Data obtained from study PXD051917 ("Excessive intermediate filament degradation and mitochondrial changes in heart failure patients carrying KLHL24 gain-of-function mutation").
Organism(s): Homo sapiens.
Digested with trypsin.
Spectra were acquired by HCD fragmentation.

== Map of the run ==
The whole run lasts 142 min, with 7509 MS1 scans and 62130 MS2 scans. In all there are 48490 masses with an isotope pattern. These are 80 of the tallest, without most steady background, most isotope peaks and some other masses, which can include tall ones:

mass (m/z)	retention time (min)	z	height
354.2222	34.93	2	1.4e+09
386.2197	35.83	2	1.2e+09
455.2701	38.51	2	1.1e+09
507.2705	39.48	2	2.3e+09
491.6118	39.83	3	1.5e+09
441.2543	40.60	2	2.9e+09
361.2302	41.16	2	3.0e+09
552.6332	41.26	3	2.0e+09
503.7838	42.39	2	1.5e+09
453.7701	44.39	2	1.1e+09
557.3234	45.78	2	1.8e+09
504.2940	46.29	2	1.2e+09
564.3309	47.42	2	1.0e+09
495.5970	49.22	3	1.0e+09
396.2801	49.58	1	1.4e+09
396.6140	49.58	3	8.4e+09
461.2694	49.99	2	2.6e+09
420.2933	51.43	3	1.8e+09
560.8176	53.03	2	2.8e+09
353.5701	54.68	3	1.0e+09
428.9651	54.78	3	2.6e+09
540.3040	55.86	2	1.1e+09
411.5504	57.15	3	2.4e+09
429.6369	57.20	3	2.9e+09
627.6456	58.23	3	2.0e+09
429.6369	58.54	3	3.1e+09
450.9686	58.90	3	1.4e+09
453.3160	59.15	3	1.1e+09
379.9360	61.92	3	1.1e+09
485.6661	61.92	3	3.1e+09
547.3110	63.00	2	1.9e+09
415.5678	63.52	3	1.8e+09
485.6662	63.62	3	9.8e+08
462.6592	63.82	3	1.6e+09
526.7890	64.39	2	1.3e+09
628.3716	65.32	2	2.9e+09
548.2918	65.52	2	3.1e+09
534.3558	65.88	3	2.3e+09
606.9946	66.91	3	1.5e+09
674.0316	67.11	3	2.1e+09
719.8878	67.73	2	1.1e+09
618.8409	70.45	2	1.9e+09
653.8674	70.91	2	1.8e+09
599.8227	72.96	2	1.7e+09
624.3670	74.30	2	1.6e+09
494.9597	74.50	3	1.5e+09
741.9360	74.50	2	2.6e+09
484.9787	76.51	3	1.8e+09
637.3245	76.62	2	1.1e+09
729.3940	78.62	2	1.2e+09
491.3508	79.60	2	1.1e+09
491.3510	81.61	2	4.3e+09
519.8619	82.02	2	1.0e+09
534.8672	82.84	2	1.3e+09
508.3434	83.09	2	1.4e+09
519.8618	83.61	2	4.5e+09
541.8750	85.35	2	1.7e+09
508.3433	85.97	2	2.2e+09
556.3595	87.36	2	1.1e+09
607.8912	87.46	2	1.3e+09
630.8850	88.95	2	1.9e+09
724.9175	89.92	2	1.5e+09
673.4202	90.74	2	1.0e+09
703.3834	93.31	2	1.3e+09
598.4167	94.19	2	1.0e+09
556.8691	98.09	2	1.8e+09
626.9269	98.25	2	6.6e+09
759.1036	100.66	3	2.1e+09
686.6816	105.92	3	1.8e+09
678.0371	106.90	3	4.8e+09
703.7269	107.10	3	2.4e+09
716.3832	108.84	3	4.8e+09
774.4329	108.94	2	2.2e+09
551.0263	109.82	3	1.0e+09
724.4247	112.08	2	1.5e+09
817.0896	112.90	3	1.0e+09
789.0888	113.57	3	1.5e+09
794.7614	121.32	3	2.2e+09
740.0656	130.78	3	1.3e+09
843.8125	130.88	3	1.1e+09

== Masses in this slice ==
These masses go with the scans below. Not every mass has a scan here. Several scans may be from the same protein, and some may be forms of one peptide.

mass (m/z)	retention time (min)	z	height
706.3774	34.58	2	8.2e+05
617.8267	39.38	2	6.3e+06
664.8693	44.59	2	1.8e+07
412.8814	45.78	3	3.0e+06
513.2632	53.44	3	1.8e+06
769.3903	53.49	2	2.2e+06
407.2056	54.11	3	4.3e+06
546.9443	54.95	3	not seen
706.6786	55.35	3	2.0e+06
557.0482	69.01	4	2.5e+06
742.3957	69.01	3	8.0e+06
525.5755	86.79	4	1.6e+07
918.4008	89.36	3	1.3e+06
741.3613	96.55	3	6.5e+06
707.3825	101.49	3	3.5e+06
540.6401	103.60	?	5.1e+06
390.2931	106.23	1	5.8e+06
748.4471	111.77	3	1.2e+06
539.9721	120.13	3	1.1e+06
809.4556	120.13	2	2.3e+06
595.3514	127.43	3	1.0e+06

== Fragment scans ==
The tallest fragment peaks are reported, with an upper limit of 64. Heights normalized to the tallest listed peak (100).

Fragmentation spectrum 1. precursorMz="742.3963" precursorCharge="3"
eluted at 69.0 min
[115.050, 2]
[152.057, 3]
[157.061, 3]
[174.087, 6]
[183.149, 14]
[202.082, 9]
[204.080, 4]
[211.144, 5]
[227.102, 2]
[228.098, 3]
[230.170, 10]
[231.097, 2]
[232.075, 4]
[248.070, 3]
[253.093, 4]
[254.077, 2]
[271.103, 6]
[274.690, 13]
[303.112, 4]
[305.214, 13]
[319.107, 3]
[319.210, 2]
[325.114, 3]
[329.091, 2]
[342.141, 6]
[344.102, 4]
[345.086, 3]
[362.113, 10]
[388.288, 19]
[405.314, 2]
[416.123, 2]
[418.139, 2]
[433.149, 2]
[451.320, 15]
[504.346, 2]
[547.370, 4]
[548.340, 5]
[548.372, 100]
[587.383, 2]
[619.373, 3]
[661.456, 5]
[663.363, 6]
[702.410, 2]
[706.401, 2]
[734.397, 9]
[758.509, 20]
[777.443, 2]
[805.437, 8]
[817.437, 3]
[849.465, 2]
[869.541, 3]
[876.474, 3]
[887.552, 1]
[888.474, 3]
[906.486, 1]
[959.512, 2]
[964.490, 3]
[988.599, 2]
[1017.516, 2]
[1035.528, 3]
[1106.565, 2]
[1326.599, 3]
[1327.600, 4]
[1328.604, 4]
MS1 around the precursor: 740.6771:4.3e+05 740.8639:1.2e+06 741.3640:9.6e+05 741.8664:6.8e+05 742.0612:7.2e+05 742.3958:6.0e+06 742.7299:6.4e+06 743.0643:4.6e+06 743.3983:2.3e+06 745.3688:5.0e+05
Sequence: NSC(cam)AADDK(tmtpro)ATEPLPK(tmtpro), probability 0.99
Source protein: Glycine amidinotransferase, mitochondrial (GATM, P50440)
Fragment annotation: y1 = 451.32 | y2 = 548.37 | y2²⁺ = 274.69 | y3 = 661.46 | y4 = 758.51 | y5 = 887.55 | y6 = 988.60 | b2 = 202.08 | b3 = 362.11 | b4 = 433.15 | y5-H2O = 869.54 | b3-H2O = 344.10 | b3-NH3 = 345.09 | b4-NH3 = 416.12 | a2 = 174.09 | internal PL-CO = 183.15 | internal C(cam)A-CO = 204.08 | internal PL = 211.14 | internal EP = 227.10 | internal TE = 231.10 | internal C(cam)A = 232.08 | internal SC(cam) = 248.07 | internal C(cam)AA = 303.11 | internal SC(cam)A = 319.11 | internal C(cam)AAD = 418.14 | internal K(tmtpro)A = 504.35 | internal DK(tmtpro) = 548.34 | internal DK(tmtpro)A = 619.37 | internal DDK(tmtpro) = 663.36 | internal ADDK(tmtpro) = 734.40 | whole tag = 305.21

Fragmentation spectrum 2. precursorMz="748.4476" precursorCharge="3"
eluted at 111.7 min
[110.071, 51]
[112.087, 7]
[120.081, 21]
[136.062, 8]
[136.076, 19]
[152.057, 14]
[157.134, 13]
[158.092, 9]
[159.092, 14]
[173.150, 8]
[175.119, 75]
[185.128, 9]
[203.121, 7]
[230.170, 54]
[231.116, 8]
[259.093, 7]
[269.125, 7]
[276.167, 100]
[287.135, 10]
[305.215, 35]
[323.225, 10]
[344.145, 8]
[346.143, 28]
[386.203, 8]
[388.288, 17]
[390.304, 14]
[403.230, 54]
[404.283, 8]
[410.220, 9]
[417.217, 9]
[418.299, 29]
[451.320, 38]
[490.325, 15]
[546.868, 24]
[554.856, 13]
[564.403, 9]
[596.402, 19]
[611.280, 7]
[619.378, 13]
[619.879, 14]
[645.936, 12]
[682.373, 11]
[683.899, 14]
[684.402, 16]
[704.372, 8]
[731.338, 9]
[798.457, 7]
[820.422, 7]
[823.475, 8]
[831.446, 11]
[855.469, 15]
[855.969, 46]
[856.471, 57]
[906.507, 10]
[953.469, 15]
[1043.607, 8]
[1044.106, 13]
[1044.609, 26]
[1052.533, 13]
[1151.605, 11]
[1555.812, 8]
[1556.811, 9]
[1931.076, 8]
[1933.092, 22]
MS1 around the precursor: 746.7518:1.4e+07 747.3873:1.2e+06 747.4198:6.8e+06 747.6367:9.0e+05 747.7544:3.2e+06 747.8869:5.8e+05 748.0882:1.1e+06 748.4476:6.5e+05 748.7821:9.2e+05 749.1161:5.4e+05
Sequence: (tmtpro)-IK(tmtpro)ELVVTQLGYDTR, probability 0.99
Source protein: ATP-dependent 6-phosphofructokinase, platelet type (PFKP, Q01813)
Fragment annotation: y1 = 175.12 | y2 = 276.17 | y5 = 611.28 | y8 = 953.47 | y9 = 1052.53 | y10 = 1151.61 | b1 = 418.30 | b3²⁺ = 490.33 | b4²⁺ = 546.87 | b5²⁺ = 596.40 | b6²⁺ = 645.94 | y1-NH3 = 158.09 | a1 = 390.30 | R-NH3 immonium = 112.09 | Y immonium = 136.08 | whole tag = 305.22

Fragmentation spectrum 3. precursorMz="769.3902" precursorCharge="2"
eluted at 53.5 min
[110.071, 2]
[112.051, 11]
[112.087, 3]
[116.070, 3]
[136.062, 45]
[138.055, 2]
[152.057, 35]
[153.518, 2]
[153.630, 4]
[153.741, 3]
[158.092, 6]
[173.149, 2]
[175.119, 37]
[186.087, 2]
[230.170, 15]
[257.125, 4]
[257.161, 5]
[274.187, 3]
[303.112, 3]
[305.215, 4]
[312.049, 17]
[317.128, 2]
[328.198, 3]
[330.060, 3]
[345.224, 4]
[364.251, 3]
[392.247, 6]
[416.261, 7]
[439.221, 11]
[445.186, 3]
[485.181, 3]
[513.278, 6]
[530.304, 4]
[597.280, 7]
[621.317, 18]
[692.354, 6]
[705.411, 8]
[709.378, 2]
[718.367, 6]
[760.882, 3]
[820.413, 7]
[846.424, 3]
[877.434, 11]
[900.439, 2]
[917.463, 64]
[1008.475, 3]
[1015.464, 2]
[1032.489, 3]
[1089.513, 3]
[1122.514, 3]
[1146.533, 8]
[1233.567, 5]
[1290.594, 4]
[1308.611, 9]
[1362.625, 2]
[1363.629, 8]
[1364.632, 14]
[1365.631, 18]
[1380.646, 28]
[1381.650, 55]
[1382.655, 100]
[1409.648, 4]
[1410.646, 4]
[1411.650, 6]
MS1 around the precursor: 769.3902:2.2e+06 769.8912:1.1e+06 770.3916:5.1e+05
Sequence: (tmtpro)-SGGDAQGMNAAVR, probability 0.99
Source protein: ATP-dependent 6-phosphofructokinase, platelet type (PFKP, Q01813) (or a close relative)
Fragment annotation: y1 = 175.12 | y2 = 274.19 | y3 = 345.22 | y4 = 416.26 | y5 = 530.30 | y7 = 718.37 | y8 = 846.42 | y9 = 917.46 | y10 = 1032.49 | y11 = 1089.51 | y12 = 1146.53 | b1 = 392.25 | b4 = 621.32 | b5 = 692.35 | b6 = 820.41 | b7 = 877.43 | b8 = 1008.48 | b9 = 1122.51 | y1-NH3 = 158.09 | y2-NH3 = 257.16 | y3-NH3 = 328.20 | y5-NH3 = 513.28 | y9-NH3 = 900.44 | y10-NH3 = 1015.46 | a1 = 364.25 | precursor-NH3²⁺ = 760.88 | internal AQG = 257.13 | internal GMN = 303.11 | internal QGM = 317.13 | R-NH3 immonium = 112.09 | whole tag = 305.22

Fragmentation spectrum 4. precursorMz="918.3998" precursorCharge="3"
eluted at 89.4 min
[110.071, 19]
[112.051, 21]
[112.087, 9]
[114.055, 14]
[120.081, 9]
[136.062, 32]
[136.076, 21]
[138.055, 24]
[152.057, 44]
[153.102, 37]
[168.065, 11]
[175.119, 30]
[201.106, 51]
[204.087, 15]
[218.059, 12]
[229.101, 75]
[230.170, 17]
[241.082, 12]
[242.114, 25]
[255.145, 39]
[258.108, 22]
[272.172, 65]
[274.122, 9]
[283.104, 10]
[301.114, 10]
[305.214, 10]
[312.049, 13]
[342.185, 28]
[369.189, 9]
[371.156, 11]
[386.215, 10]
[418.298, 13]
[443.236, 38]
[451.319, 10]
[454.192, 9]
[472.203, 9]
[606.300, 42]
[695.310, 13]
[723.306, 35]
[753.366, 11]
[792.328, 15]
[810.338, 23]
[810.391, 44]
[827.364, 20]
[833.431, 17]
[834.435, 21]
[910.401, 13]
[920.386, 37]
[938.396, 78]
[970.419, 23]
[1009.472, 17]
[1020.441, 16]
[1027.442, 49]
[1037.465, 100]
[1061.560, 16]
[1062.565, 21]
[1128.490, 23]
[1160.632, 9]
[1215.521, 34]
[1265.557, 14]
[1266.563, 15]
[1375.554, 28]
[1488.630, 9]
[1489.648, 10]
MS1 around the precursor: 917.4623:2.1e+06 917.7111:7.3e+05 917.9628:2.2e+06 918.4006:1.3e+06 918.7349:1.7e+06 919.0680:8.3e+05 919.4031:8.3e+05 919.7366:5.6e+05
Sequence: (ac)-AQETNHSQVPMLC(cam)STGC(cam)GFYGNPR, probability 0.99
Source protein: AN1-type zinc finger protein 6 (ZFAND6, Q6FIF0)
Fragment annotation: y1 = 175.12 | y2 = 272.17 | y3 = 386.22 | y4 = 443.24 | y5 = 606.30 | y6 = 753.37 | y7 = 810.39 | y8 = 970.42 | y9 = 1027.44 | y10 = 1128.49 | y11 = 1215.52 | y12 = 1375.55 | y13 = 1488.63 | b1 = 114.06 | b2 = 242.11 | b3 = 371.16 | b4 = 472.20 | b6 = 723.31 | b7 = 810.34 | b8 = 938.40 | b9 = 1037.47 | b11 = 1265.56 | y2-NH3 = 255.15 | y3-NH3 = 369.19 | b4-H2O = 454.19 | b7-H2O = 792.33 | b8-H2O = 920.39 | b9-NH3 = 1020.44 | a6 = 695.31 | a8 = 910.40 | a9 = 1009.47 | internal PM-CO = 201.11 | internal GC(cam) = 218.06 | internal PM = 229.10 | internal QE = 258.11 | internal LC(cam) = 274.12 | internal PML = 342.19 | H immonium = 110.07 | R-NH3 immonium = 112.09 | F immonium = 120.08 | Y immonium = 136.08 | b11 iso1 = 1266.56

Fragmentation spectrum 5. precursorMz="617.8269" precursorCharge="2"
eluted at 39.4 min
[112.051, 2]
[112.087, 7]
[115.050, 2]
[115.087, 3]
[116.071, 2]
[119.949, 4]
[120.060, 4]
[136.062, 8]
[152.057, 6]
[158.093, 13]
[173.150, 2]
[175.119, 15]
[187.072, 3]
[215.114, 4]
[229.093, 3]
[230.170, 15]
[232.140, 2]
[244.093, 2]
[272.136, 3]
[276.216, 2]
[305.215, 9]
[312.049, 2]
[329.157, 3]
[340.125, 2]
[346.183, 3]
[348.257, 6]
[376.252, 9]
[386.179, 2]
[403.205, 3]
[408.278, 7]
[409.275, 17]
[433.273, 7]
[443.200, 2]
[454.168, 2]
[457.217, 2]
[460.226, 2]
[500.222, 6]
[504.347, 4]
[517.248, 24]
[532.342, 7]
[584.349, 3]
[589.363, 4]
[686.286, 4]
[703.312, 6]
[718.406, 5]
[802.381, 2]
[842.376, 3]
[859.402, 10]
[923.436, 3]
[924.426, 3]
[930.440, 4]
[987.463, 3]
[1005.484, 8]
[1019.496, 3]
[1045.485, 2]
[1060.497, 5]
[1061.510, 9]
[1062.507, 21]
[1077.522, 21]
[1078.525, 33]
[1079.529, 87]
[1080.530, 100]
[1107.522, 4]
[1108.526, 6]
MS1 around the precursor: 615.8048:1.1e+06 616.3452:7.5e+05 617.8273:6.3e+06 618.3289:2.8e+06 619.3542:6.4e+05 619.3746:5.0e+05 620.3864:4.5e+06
Sequence: (tmtpro)-AGVGEGGGGGGR, probability 0.99
Source protein: Inactive phospholipase C-like protein 2 (PLCL2, Q9UPR0)
Fragment annotation: y1 = 175.12 | y2 = 232.14 | y4 = 346.18 | y5 = 403.21 | y6 = 460.23 | y7 = 517.25 | y9 = 703.31 | y10 = 802.38 | y11 = 859.40 | b1 = 376.25 | b2 = 433.27 | b3 = 532.34 | b4 = 589.36 | b5 = 718.41 | y1-NH3 = 158.09 | y2-NH3 = 215.11 | y3-NH3 = 272.14 | y4-NH3 = 329.16 | y5-NH3 = 386.18 | y6-NH3 = 443.20 | y7-NH3 = 500.22 | y9-NH3 = 686.29 | y11-NH3 = 842.38 | a1 = 348.26 | a3 = 504.35 | internal GGGG = 229.09 | internal GEG = 244.09 | R-NH3 immonium = 112.09 | whole tag = 305.22

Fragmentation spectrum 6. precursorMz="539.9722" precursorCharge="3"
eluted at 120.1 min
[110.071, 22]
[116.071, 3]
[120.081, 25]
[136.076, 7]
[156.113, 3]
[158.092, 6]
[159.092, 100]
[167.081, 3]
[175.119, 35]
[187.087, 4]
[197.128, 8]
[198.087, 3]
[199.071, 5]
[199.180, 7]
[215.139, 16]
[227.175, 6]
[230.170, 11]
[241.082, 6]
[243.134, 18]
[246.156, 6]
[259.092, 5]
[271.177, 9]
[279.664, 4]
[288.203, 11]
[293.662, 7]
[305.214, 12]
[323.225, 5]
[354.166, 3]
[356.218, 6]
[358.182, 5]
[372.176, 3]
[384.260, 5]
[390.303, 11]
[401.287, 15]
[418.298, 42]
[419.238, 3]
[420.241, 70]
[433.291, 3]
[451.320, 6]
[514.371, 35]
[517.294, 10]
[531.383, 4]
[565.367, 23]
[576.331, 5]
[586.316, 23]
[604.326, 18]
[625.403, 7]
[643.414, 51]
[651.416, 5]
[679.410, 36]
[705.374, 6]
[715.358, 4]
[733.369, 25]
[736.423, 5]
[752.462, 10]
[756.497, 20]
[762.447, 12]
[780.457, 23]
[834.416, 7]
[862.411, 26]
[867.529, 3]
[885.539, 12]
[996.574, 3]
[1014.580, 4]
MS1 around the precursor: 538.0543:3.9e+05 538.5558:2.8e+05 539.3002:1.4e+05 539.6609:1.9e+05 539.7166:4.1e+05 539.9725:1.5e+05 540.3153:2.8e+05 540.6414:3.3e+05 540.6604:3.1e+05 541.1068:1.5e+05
Sequence: (tmtpro)-DPSEEIEILLR, probability 0.99
Source protein: Ribosomal protein S6 kinase alpha-1 (RPS6KA1, Q15418) (or a close relative)
Fragment annotation: y1 = 175.12 | y2 = 288.20 | y3 = 401.29 | y4 = 514.37 | y5 = 643.41 | y6 = 756.50 | y7 = 885.54 | y8 = 1014.58 | b1 = 420.24 | b2 = 517.29 | b3 = 604.33 | b4 = 733.37 | b5 = 862.41 | y1-NH3 = 158.09 | y2-NH3 = 271.18 | y3-NH3 = 384.26 | y5-H2O = 625.40 | y7-H2O = 867.53 | y8-H2O = 996.57 | b3-H2O = 586.32 | b4-H2O = 715.36 | a3 = 576.33 | a4 = 705.37 | a5 = 834.42 | internal IL-CO = 199.18 | internal EI-CO = 215.14 | internal IL = 227.18 | internal EE-H2O = 241.08 | internal EI = 243.13 | internal EE = 259.09 | internal EEI-H2O = 354.17 | internal IEI = 356.22 | internal EEI = 372.18 | whole tag = 305.21

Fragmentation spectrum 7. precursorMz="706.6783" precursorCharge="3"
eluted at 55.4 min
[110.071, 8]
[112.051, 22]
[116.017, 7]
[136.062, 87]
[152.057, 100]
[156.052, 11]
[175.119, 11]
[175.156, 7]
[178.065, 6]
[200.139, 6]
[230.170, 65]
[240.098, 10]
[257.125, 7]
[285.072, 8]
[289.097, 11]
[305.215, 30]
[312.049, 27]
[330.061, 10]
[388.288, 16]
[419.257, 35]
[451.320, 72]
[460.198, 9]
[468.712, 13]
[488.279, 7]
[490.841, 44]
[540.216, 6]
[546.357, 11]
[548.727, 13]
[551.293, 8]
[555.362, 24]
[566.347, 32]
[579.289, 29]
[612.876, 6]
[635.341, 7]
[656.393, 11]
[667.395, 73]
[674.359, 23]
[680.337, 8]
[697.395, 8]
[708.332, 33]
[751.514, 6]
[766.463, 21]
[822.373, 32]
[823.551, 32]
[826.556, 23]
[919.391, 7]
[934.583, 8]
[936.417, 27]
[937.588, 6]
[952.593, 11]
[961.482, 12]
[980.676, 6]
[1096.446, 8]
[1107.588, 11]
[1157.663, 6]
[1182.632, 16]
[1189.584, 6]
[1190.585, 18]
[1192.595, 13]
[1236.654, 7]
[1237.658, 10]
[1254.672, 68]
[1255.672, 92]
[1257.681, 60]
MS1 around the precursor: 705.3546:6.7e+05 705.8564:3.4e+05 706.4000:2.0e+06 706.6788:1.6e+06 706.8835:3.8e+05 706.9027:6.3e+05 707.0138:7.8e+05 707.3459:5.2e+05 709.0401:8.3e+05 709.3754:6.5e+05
Sequence: (tmtpro)-NC(cam)ENNC(cam)QQVTDK(tmtpro), probability 0.99
Source protein: Leiomodin-3 (LMOD3, Q0VAK6)
Fragment annotation: y1 = 451.32 | y2 = 566.35 | y3 = 667.40 | y4 = 766.46 | b1 = 419.26 | b2 = 579.29 | b3 = 708.33 | b4 = 822.37 | b5 = 936.42 | b6 = 1096.45 | b5-NH3 = 919.39 | a2 = 551.29 | a3 = 680.34 | whole tag = 305.22

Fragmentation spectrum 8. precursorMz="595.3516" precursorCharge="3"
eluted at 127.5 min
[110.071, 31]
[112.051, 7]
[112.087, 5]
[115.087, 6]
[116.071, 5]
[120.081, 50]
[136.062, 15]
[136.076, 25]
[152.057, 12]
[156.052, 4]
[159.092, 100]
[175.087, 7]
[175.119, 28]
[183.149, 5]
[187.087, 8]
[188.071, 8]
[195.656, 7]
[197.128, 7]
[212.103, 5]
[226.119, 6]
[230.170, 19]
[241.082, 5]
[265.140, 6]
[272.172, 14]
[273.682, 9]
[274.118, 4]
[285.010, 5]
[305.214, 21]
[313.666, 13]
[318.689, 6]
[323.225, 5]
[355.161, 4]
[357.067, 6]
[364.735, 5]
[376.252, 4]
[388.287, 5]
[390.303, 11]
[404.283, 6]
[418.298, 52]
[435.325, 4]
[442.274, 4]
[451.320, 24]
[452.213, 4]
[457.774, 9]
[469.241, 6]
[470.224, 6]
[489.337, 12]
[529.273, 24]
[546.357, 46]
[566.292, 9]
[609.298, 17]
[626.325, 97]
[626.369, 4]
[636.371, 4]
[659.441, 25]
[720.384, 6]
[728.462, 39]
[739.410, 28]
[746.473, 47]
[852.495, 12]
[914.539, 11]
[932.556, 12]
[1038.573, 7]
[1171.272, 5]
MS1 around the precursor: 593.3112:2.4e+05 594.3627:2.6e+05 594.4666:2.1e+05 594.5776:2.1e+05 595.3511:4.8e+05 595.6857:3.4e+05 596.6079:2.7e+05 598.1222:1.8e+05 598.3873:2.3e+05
Sequence: (tmtpro)-IQLSWLLPPQER, probability 0.99
Source protein: Receptor-type tyrosine-protein phosphatase F (PTPRF, P10586)
Fragment annotation: y1 = 175.12 | y4 = 529.27 | y4²⁺ = 265.14 | y5 = 626.33 | y5²⁺ = 313.67 | y6 = 739.41 | y7 = 852.50 | y8 = 1038.57 | b1 = 418.30 | b2 = 546.36 | b3 = 659.44 | b4 = 746.47 | b5 = 932.56 | y5-NH3 = 609.30 | b4-H2O = 728.46 | b5-H2O = 914.54 | a1 = 390.30 | internal PQ = 226.12 | internal SW = 274.12 | internal PQE = 355.16 | internal PPQE = 452.21 | R-NH3 immonium = 112.09 | W immonium = 159.09 | whole tag = 305.21

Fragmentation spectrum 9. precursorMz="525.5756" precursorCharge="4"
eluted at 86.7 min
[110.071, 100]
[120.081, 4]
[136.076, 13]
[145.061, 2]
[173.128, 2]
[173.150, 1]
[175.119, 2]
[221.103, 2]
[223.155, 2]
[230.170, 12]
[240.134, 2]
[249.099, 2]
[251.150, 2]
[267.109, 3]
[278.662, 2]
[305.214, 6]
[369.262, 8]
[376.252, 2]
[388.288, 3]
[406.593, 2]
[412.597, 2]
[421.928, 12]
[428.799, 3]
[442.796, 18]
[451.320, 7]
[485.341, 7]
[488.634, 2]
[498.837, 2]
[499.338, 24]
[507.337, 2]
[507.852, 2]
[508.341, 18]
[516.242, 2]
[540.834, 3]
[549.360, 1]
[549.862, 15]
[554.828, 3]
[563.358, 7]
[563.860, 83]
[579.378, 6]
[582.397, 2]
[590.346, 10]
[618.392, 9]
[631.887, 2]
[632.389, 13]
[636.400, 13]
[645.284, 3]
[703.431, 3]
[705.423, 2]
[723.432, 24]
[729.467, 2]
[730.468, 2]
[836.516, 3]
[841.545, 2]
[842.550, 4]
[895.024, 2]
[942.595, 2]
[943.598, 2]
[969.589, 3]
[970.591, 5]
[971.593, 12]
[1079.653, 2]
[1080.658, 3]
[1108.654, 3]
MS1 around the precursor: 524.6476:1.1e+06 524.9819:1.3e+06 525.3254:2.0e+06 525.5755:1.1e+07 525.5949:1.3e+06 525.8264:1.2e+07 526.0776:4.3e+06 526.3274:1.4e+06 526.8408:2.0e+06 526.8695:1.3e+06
Sequence: (tmtpro)-K(tmtpro)FLEHLSGAGK(tmtpro), probability 0.99
Source protein: ATP-dependent 6-phosphofructokinase, platelet type (PFKP, Q01813)
Fragment annotation: y1 = 451.32 | y2 = 508.34 | y3 = 579.38 | y4 = 636.40 | y5 = 723.43 | y6 = 836.52 | b1²⁺ = 369.26 | b2²⁺ = 442.80 | b3²⁺ = 499.34 | b4²⁺ = 563.86 | b5²⁺ = 632.39 | b5³⁺ = 421.93 | b7³⁺ = 488.63 | y4-H2O = 618.39 | y5-H2O = 705.42 | internal SG = 145.06 | internal HL-CO = 223.16 | internal EH-H2O = 249.10 | internal HL = 251.15 | internal EH = 267.11 | H immonium = 110.07 | F immonium = 120.08 | whole tag = 305.21

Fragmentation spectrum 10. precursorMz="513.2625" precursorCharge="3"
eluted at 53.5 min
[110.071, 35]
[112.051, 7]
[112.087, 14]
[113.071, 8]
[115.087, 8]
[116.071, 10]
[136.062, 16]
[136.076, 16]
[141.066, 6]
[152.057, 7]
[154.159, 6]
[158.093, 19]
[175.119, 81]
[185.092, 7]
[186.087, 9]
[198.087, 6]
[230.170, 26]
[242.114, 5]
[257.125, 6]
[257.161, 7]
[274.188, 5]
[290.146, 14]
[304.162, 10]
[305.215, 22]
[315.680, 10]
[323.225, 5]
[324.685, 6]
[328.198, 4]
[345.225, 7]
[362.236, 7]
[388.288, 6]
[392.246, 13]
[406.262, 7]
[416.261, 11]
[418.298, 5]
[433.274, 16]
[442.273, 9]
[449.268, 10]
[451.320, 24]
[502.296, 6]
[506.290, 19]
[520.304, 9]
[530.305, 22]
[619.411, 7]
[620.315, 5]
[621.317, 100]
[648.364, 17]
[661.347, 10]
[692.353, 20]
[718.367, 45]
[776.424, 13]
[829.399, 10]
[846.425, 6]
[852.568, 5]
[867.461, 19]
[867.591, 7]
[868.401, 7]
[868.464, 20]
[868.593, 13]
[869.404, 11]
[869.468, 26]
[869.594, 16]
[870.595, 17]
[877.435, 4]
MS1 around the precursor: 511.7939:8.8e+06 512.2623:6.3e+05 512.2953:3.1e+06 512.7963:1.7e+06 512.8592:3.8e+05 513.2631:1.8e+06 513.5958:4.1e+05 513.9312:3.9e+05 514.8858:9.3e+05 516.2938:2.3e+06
The same neutral mass as scan 3, in a different charge state and at about the same time. Recurring here: scan 3's b7, y1, y2, y3, y4, y5, y7 and y8.
Sequence: (tmtpro)-SGGDAQGMNAAVR, probability 0.99
Source protein: ATP-dependent 6-phosphofructokinase, platelet type (PFKP, Q01813) (or a close relative)
Fragment annotation: y1 = 175.12 | y2 = 274.19 | y3 = 345.23 | y4 = 416.26 | y5 = 530.31 | y6 = 661.35 | y7 = 718.37 | y8 = 846.43 | b1 = 392.25 | b2 = 449.27 | b3 = 506.29 | b4 = 621.32 | b5 = 692.35 | b7 = 877.44 | y1-NH3 = 158.09 | y2-NH3 = 257.16 | y3-NH3 = 328.20 | y8-NH3 = 829.40 | internal QG = 186.09 | internal AQG = 257.13 | R-NH3 immonium = 112.09 | whole tag = 305.22

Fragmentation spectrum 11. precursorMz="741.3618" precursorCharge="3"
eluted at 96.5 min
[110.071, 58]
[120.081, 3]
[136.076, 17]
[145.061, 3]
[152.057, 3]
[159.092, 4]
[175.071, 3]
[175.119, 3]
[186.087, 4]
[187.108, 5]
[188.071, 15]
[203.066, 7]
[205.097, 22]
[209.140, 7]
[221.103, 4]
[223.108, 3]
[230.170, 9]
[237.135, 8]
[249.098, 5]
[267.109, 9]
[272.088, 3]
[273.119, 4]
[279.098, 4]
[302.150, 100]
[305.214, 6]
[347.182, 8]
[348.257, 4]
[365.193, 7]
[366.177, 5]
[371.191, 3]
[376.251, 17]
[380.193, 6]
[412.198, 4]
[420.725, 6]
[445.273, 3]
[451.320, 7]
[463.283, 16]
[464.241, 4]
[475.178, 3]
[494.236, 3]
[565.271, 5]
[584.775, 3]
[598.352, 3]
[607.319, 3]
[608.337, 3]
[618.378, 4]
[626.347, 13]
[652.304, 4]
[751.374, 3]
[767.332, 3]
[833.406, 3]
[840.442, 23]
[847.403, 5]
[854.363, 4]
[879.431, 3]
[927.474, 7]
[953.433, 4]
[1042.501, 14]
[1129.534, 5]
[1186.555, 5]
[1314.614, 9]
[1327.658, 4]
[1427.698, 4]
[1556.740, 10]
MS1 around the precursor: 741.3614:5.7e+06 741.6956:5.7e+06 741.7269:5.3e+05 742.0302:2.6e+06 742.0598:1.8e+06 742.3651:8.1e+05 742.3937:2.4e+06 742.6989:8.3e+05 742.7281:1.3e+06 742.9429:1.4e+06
Sequence: (tmtpro)-ASYDVSDSGQLEHVQPW, probability 0.99
Source protein: ATP-dependent 6-phosphofructokinase, platelet type (PFKP, Q01813)
Fragment annotation: y1 = 205.10 | y2 = 302.15 | b1 = 376.25 | b2 = 463.28 | b3 = 626.35 | b5 = 840.44 | b6 = 927.47 | b7 = 1042.50 | b8 = 1129.53 | b9 = 1186.56 | b10 = 1314.61 | b11 = 1427.70 | b12 = 1556.74 | b13²⁺ = 847.40 | y3-H2O = 412.20 | b2-H2O = 445.27 | b3-H2O = 608.34 | a1 = 348.26 | a3 = 598.35 | internal SG = 145.06 | internal SD-CO = 175.07 | internal GQ = 186.09 | internal VS = 187.11 | internal SD = 203.07 | internal HV-CO = 209.14 | internal HV = 237.14 | internal EH-H2O = 249.10 | internal EH = 267.11 | internal SGQ = 273.12 | internal YD = 279.10 | internal HVQ = 365.19 | internal EHV = 366.18 | internal QLE = 371.19 | internal LEH = 380.19 | internal EHVQ = 494.24 | H immonium = 110.07 | Y immonium = 136.08 | W immonium = 159.09 | whole tag = 305.21

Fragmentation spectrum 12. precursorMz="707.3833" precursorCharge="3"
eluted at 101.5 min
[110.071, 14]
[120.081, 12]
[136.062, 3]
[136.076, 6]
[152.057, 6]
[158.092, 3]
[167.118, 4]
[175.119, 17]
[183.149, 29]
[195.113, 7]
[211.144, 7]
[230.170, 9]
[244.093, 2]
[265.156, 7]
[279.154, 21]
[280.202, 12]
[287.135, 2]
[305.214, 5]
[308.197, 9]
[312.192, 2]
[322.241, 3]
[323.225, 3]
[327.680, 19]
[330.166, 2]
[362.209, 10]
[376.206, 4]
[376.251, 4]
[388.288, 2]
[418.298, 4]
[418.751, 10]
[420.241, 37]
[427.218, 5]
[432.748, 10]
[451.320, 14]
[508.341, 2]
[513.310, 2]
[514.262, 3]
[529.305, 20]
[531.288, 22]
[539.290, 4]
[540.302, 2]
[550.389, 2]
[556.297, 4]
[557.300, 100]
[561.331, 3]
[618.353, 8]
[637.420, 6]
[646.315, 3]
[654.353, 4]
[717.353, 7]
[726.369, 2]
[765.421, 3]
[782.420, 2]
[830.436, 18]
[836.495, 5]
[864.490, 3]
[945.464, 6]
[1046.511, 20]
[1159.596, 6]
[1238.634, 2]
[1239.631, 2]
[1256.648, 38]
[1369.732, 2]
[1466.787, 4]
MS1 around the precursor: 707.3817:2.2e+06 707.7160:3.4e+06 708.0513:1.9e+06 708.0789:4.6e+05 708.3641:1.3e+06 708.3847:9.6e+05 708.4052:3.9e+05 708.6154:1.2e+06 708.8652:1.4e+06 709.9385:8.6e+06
Sequence: (tmtpro)-DHPPIPITDLADNIER, probability 0.99
Source protein: Receptor-type tyrosine-protein phosphatase F (PTPRF, P10586)
Fragment annotation: y1 = 175.12 | y4 = 531.29 | y5 = 646.32 | y6 = 717.35 | y7 = 830.44 | y8 = 945.46 | y9 = 1046.51 | y10 = 1159.60 | y11 = 1256.65 | y12 = 1369.73 | y13 = 1466.79 | y14²⁺ = 782.42 | b1 = 420.24 | b2 = 557.30 | b2²⁺ = 279.15 | b3 = 654.35 | b3²⁺ = 327.68 | b4²⁺ = 376.21 | b5 = 864.49 | b5²⁺ = 432.75 | y1-NH3 = 158.09 | y2-NH3 = 287.14 | y4-NH3 = 514.26 | y11-H2O = 1238.63 | y11-NH3 = 1239.63 | b2-H2O = 539.29 | a2 = 529.31 | a5 = 836.50 | internal PP-CO = 167.12 | internal PI-CO = 183.15 | internal PP = 195.11 | internal PI = 211.14 | internal PPI = 308.20 | internal PIT = 312.19 | internal ITD = 330.17 | internal PITD = 427.22 | internal PITDL = 540.30 | H immonium = 110.07 | whole tag = 305.21

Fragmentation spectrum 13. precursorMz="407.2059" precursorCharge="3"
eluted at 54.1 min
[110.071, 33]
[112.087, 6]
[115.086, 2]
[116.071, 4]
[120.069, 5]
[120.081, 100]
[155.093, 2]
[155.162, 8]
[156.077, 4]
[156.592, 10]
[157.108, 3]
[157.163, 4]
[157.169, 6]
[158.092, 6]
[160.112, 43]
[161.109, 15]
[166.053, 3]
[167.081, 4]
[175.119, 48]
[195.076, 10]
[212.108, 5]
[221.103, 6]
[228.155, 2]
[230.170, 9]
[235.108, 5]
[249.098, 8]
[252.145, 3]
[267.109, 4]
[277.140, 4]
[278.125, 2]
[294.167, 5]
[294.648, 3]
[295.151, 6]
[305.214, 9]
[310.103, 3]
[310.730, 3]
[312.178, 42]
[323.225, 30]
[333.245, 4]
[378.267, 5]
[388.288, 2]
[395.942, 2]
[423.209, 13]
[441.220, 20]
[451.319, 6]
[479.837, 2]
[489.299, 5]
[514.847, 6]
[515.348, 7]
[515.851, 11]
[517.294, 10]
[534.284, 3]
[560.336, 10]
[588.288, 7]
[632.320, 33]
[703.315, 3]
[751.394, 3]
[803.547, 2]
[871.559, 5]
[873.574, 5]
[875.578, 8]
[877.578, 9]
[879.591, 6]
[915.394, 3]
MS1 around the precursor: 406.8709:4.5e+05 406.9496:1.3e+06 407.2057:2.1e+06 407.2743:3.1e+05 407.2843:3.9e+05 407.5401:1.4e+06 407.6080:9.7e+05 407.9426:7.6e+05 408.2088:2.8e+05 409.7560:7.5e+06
Sequence: (tmtpro)-Q(-nh3)TDFEHR, probability 0.75 or something unlisted, probability 0.25
Source protein: ATP-dependent 6-phosphofructokinase, platelet type (PFKP, Q01813) (or a close relative), if the peptide is right
Fragment annotation: y1 = 175.12 | y2 = 312.18 | y2²⁺ = 156.59 | y3 = 441.22 | y4 = 588.29 | y4²⁺ = 294.65 | y5 = 703.32 | y5³⁺ = 235.11 | b2 = 517.29 | b3 = 632.32 | y1-H2O = 157.11 | y1-NH3 = 158.09 | y2-H2O = 294.17 | y2-NH3 = 295.15 | y3-H2O = 423.21 | y3-H2O²⁺ = 212.11 | a2 = 489.30 | internal EH-H2O = 249.10 | internal EH = 267.11 | H immonium = 110.07 | R-NH3 immonium = 112.09 | F immonium = 120.08 | whole tag = 305.21

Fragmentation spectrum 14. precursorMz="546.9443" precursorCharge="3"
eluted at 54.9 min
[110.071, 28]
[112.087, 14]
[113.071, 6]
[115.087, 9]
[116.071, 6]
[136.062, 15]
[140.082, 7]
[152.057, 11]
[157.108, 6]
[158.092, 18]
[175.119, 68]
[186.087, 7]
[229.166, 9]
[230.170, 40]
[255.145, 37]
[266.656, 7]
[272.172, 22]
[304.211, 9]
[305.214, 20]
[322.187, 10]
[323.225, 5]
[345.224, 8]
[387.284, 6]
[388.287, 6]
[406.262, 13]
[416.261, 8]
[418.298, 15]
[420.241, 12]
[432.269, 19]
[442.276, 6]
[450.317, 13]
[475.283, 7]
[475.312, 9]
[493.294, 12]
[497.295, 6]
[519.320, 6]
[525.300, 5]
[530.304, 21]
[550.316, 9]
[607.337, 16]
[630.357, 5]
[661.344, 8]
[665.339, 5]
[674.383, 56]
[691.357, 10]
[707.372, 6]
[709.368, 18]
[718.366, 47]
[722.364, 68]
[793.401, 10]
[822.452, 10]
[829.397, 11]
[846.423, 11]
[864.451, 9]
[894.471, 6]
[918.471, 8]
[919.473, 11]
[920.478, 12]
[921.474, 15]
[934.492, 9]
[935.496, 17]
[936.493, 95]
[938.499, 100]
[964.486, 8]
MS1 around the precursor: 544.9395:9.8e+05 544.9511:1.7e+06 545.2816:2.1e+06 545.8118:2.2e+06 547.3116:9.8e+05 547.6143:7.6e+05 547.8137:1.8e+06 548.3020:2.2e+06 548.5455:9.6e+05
Relative to scan 3, the neutral mass is about 101.05 Da heavier. Shared peaks include scan 3's y1, y3, y4, y5, y7 and y8. Moved by the same mass: scan 3's b1 to 493.29 (b2 here), b4 to 722.36 (b5 here), b5 to 793.40 (b6 here).
Sequence: (tmtpro)-TSGGDAQGMNAAVR, probability 0.99
Source protein: ATP-dependent 6-phosphofructokinase, platelet type (PFKP, Q01813) (or a close relative)
Fragment annotation: y1 = 175.12 | y3 = 345.22 | y4 = 416.26 | y5 = 530.30 | y6 = 661.34 | y7 = 718.37 | y8 = 846.42 | b1 = 406.26 | b2 = 493.29 | b3 = 550.32 | b4 = 607.34 | b5 = 722.36 | b6 = 793.40 | y1-H2O = 157.11 | y1-NH3 = 158.09 | y8-NH3 = 829.40 | b2-H2O = 475.28 | R-NH3 immonium = 112.09 | whole tag = 305.21

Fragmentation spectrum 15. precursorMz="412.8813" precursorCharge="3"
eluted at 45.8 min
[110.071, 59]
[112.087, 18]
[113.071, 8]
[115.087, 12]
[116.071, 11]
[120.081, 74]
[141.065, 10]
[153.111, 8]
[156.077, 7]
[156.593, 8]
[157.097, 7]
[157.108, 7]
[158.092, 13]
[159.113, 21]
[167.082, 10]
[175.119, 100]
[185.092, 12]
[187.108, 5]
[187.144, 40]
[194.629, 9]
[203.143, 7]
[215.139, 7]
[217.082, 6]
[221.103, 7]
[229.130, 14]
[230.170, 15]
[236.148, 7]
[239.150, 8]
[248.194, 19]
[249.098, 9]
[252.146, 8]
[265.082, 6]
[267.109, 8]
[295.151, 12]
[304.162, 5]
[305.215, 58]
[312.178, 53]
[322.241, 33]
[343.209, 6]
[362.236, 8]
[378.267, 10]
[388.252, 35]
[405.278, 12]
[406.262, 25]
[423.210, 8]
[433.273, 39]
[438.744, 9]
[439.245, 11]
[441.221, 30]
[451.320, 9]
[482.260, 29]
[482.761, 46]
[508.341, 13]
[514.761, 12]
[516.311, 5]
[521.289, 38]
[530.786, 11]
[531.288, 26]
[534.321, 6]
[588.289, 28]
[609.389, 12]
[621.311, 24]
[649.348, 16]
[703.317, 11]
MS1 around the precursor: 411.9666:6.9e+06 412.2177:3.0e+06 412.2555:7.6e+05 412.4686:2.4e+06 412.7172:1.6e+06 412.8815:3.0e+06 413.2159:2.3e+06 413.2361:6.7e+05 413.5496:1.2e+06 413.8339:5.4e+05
Sequence: (tmtpro)-QTDFEHR, probability 0.99
Source protein: ATP-dependent 6-phosphofructokinase, platelet type (PFKP, Q01813) (or a close relative)
Fragment annotation: y1 = 175.12 | y2 = 312.18 | y2²⁺ = 156.59 | y3 = 441.22 | y4 = 588.29 | y5 = 703.32 | b1 = 433.27 | b2 = 534.32 | b3 = 649.35 | y1-H2O = 157.11 | y1-NH3 = 158.09 | y2-NH3 = 295.15 | y3-H2O = 423.21 | b2-H2O = 516.31 | a1 = 405.28 | H immonium = 110.07 | R-NH3 immonium = 112.09 | F immonium = 120.08 | whole tag = 305.22

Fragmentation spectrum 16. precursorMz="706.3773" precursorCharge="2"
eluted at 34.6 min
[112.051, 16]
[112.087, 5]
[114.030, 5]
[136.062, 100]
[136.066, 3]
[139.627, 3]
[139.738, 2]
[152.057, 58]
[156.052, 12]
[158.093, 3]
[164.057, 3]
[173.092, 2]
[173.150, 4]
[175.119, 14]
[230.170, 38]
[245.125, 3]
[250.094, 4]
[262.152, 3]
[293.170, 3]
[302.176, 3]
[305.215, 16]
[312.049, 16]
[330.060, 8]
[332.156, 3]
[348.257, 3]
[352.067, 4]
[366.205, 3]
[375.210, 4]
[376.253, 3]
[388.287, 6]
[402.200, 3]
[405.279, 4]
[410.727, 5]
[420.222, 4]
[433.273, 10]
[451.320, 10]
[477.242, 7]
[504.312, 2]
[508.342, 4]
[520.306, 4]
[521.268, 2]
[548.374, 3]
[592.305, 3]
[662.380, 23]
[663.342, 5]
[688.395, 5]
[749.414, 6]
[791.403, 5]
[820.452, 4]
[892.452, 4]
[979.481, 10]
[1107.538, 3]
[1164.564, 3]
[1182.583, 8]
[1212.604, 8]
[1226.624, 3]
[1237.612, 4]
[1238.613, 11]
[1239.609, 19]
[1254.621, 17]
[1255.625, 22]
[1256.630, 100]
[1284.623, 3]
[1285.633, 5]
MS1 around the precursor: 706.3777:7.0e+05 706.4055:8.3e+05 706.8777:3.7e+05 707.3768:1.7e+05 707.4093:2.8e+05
Sequence: (tmtpro)-QSTQAATASSR, probability 0.90
Source protein: Glycine amidinotransferase, mitochondrial (GATM, P50440)
Fragment annotation: y1 = 175.12 | y2 = 262.15 | y4 = 420.22 | y5 = 521.27 | y6 = 592.31 | y7 = 663.34 | y8 = 791.40 | y9 = 892.45 | y10 = 979.48 | b1 = 433.27 | b2 = 520.31 | b4 = 749.41 | b5 = 820.45 | y1-NH3 = 158.09 | y2-NH3 = 245.13 | y3-NH3 = 332.16 | a1 = 405.28 | R-NH3 immonium = 112.09 | whole tag = 305.22

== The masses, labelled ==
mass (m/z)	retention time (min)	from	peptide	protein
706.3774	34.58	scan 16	(tmtpro)-QSTQAATASSR	GATM
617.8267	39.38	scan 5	(tmtpro)-AGVGEGGGGGGR	PLCL2
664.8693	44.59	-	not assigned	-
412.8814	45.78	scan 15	(tmtpro)-QTDFEHR	PFKP (or a close relative)
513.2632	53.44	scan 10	(tmtpro)-SGGDAQGMNAAVR	PFKP (or a close relative)
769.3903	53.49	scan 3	(tmtpro)-SGGDAQGMNAAVR	PFKP (or a close relative)
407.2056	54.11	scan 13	(tmtpro)-Q(-nh3)TDFEHR (uncertain)	PFKP (or a close relative), if the peptide is right
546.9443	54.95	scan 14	(tmtpro)-TSGGDAQGMNAAVR	PFKP (or a close relative)
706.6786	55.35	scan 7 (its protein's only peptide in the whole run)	(tmtpro)-NC(cam)ENNC(cam)QQVTDK(tmtpro)	LMOD3 (rests on one peptide)
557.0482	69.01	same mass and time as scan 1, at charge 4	NSC(cam)AADDK(tmtpro)ATEPLPK(tmtpro)	GATM
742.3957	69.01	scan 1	NSC(cam)AADDK(tmtpro)ATEPLPK(tmtpro)	GATM
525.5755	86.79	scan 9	(tmtpro)-K(tmtpro)FLEHLSGAGK(tmtpro)	PFKP
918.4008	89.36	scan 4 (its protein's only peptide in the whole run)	(ac)-AQETNHSQVPMLC(cam)STGC(cam)GFYGNPR	ZFAND6 (rests on one peptide)
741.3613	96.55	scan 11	(tmtpro)-ASYDVSDSGQLEHVQPW	PFKP
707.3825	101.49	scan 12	(tmtpro)-DHPPIPITDLADNIER	PTPRF
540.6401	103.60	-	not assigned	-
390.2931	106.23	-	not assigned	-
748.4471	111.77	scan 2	(tmtpro)-IK(tmtpro)ELVVTQLGYDTR	PFKP
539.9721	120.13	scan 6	(tmtpro)-DPSEEIEILLR	RPS6KA1 (or a close relative)
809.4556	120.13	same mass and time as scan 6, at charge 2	(tmtpro)-DPSEEIEILLR	RPS6KA1 (or a close relative)
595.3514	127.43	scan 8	(tmtpro)-IQLSWLLPPQER	PTPRF

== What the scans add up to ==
- Scans 1 and 16: 2 peptides of Glycine amidinotransferase, mitochondrial (GATM, P50440). These scans cover residues 37-62 of its 423 residues.
- Scans 2, 3, 9, 10, 11, 14 and 15: 6 peptides of ATP-dependent 6-phosphofructokinase, platelet type (PFKP, Q01813). These scans cover residues 15-25, 31-44, 288-301, 738-744 and 766-782 of its 784 residues. 3 of the peptides could also come from a close relative. Scan 13 may belong here too.
- Scans 8 and 12: 2 peptides of Receptor-type tyrosine-protein phosphatase F (PTPRF, P10586). These scans cover residues 528-539 and 1328-1343 of its 1907 residues.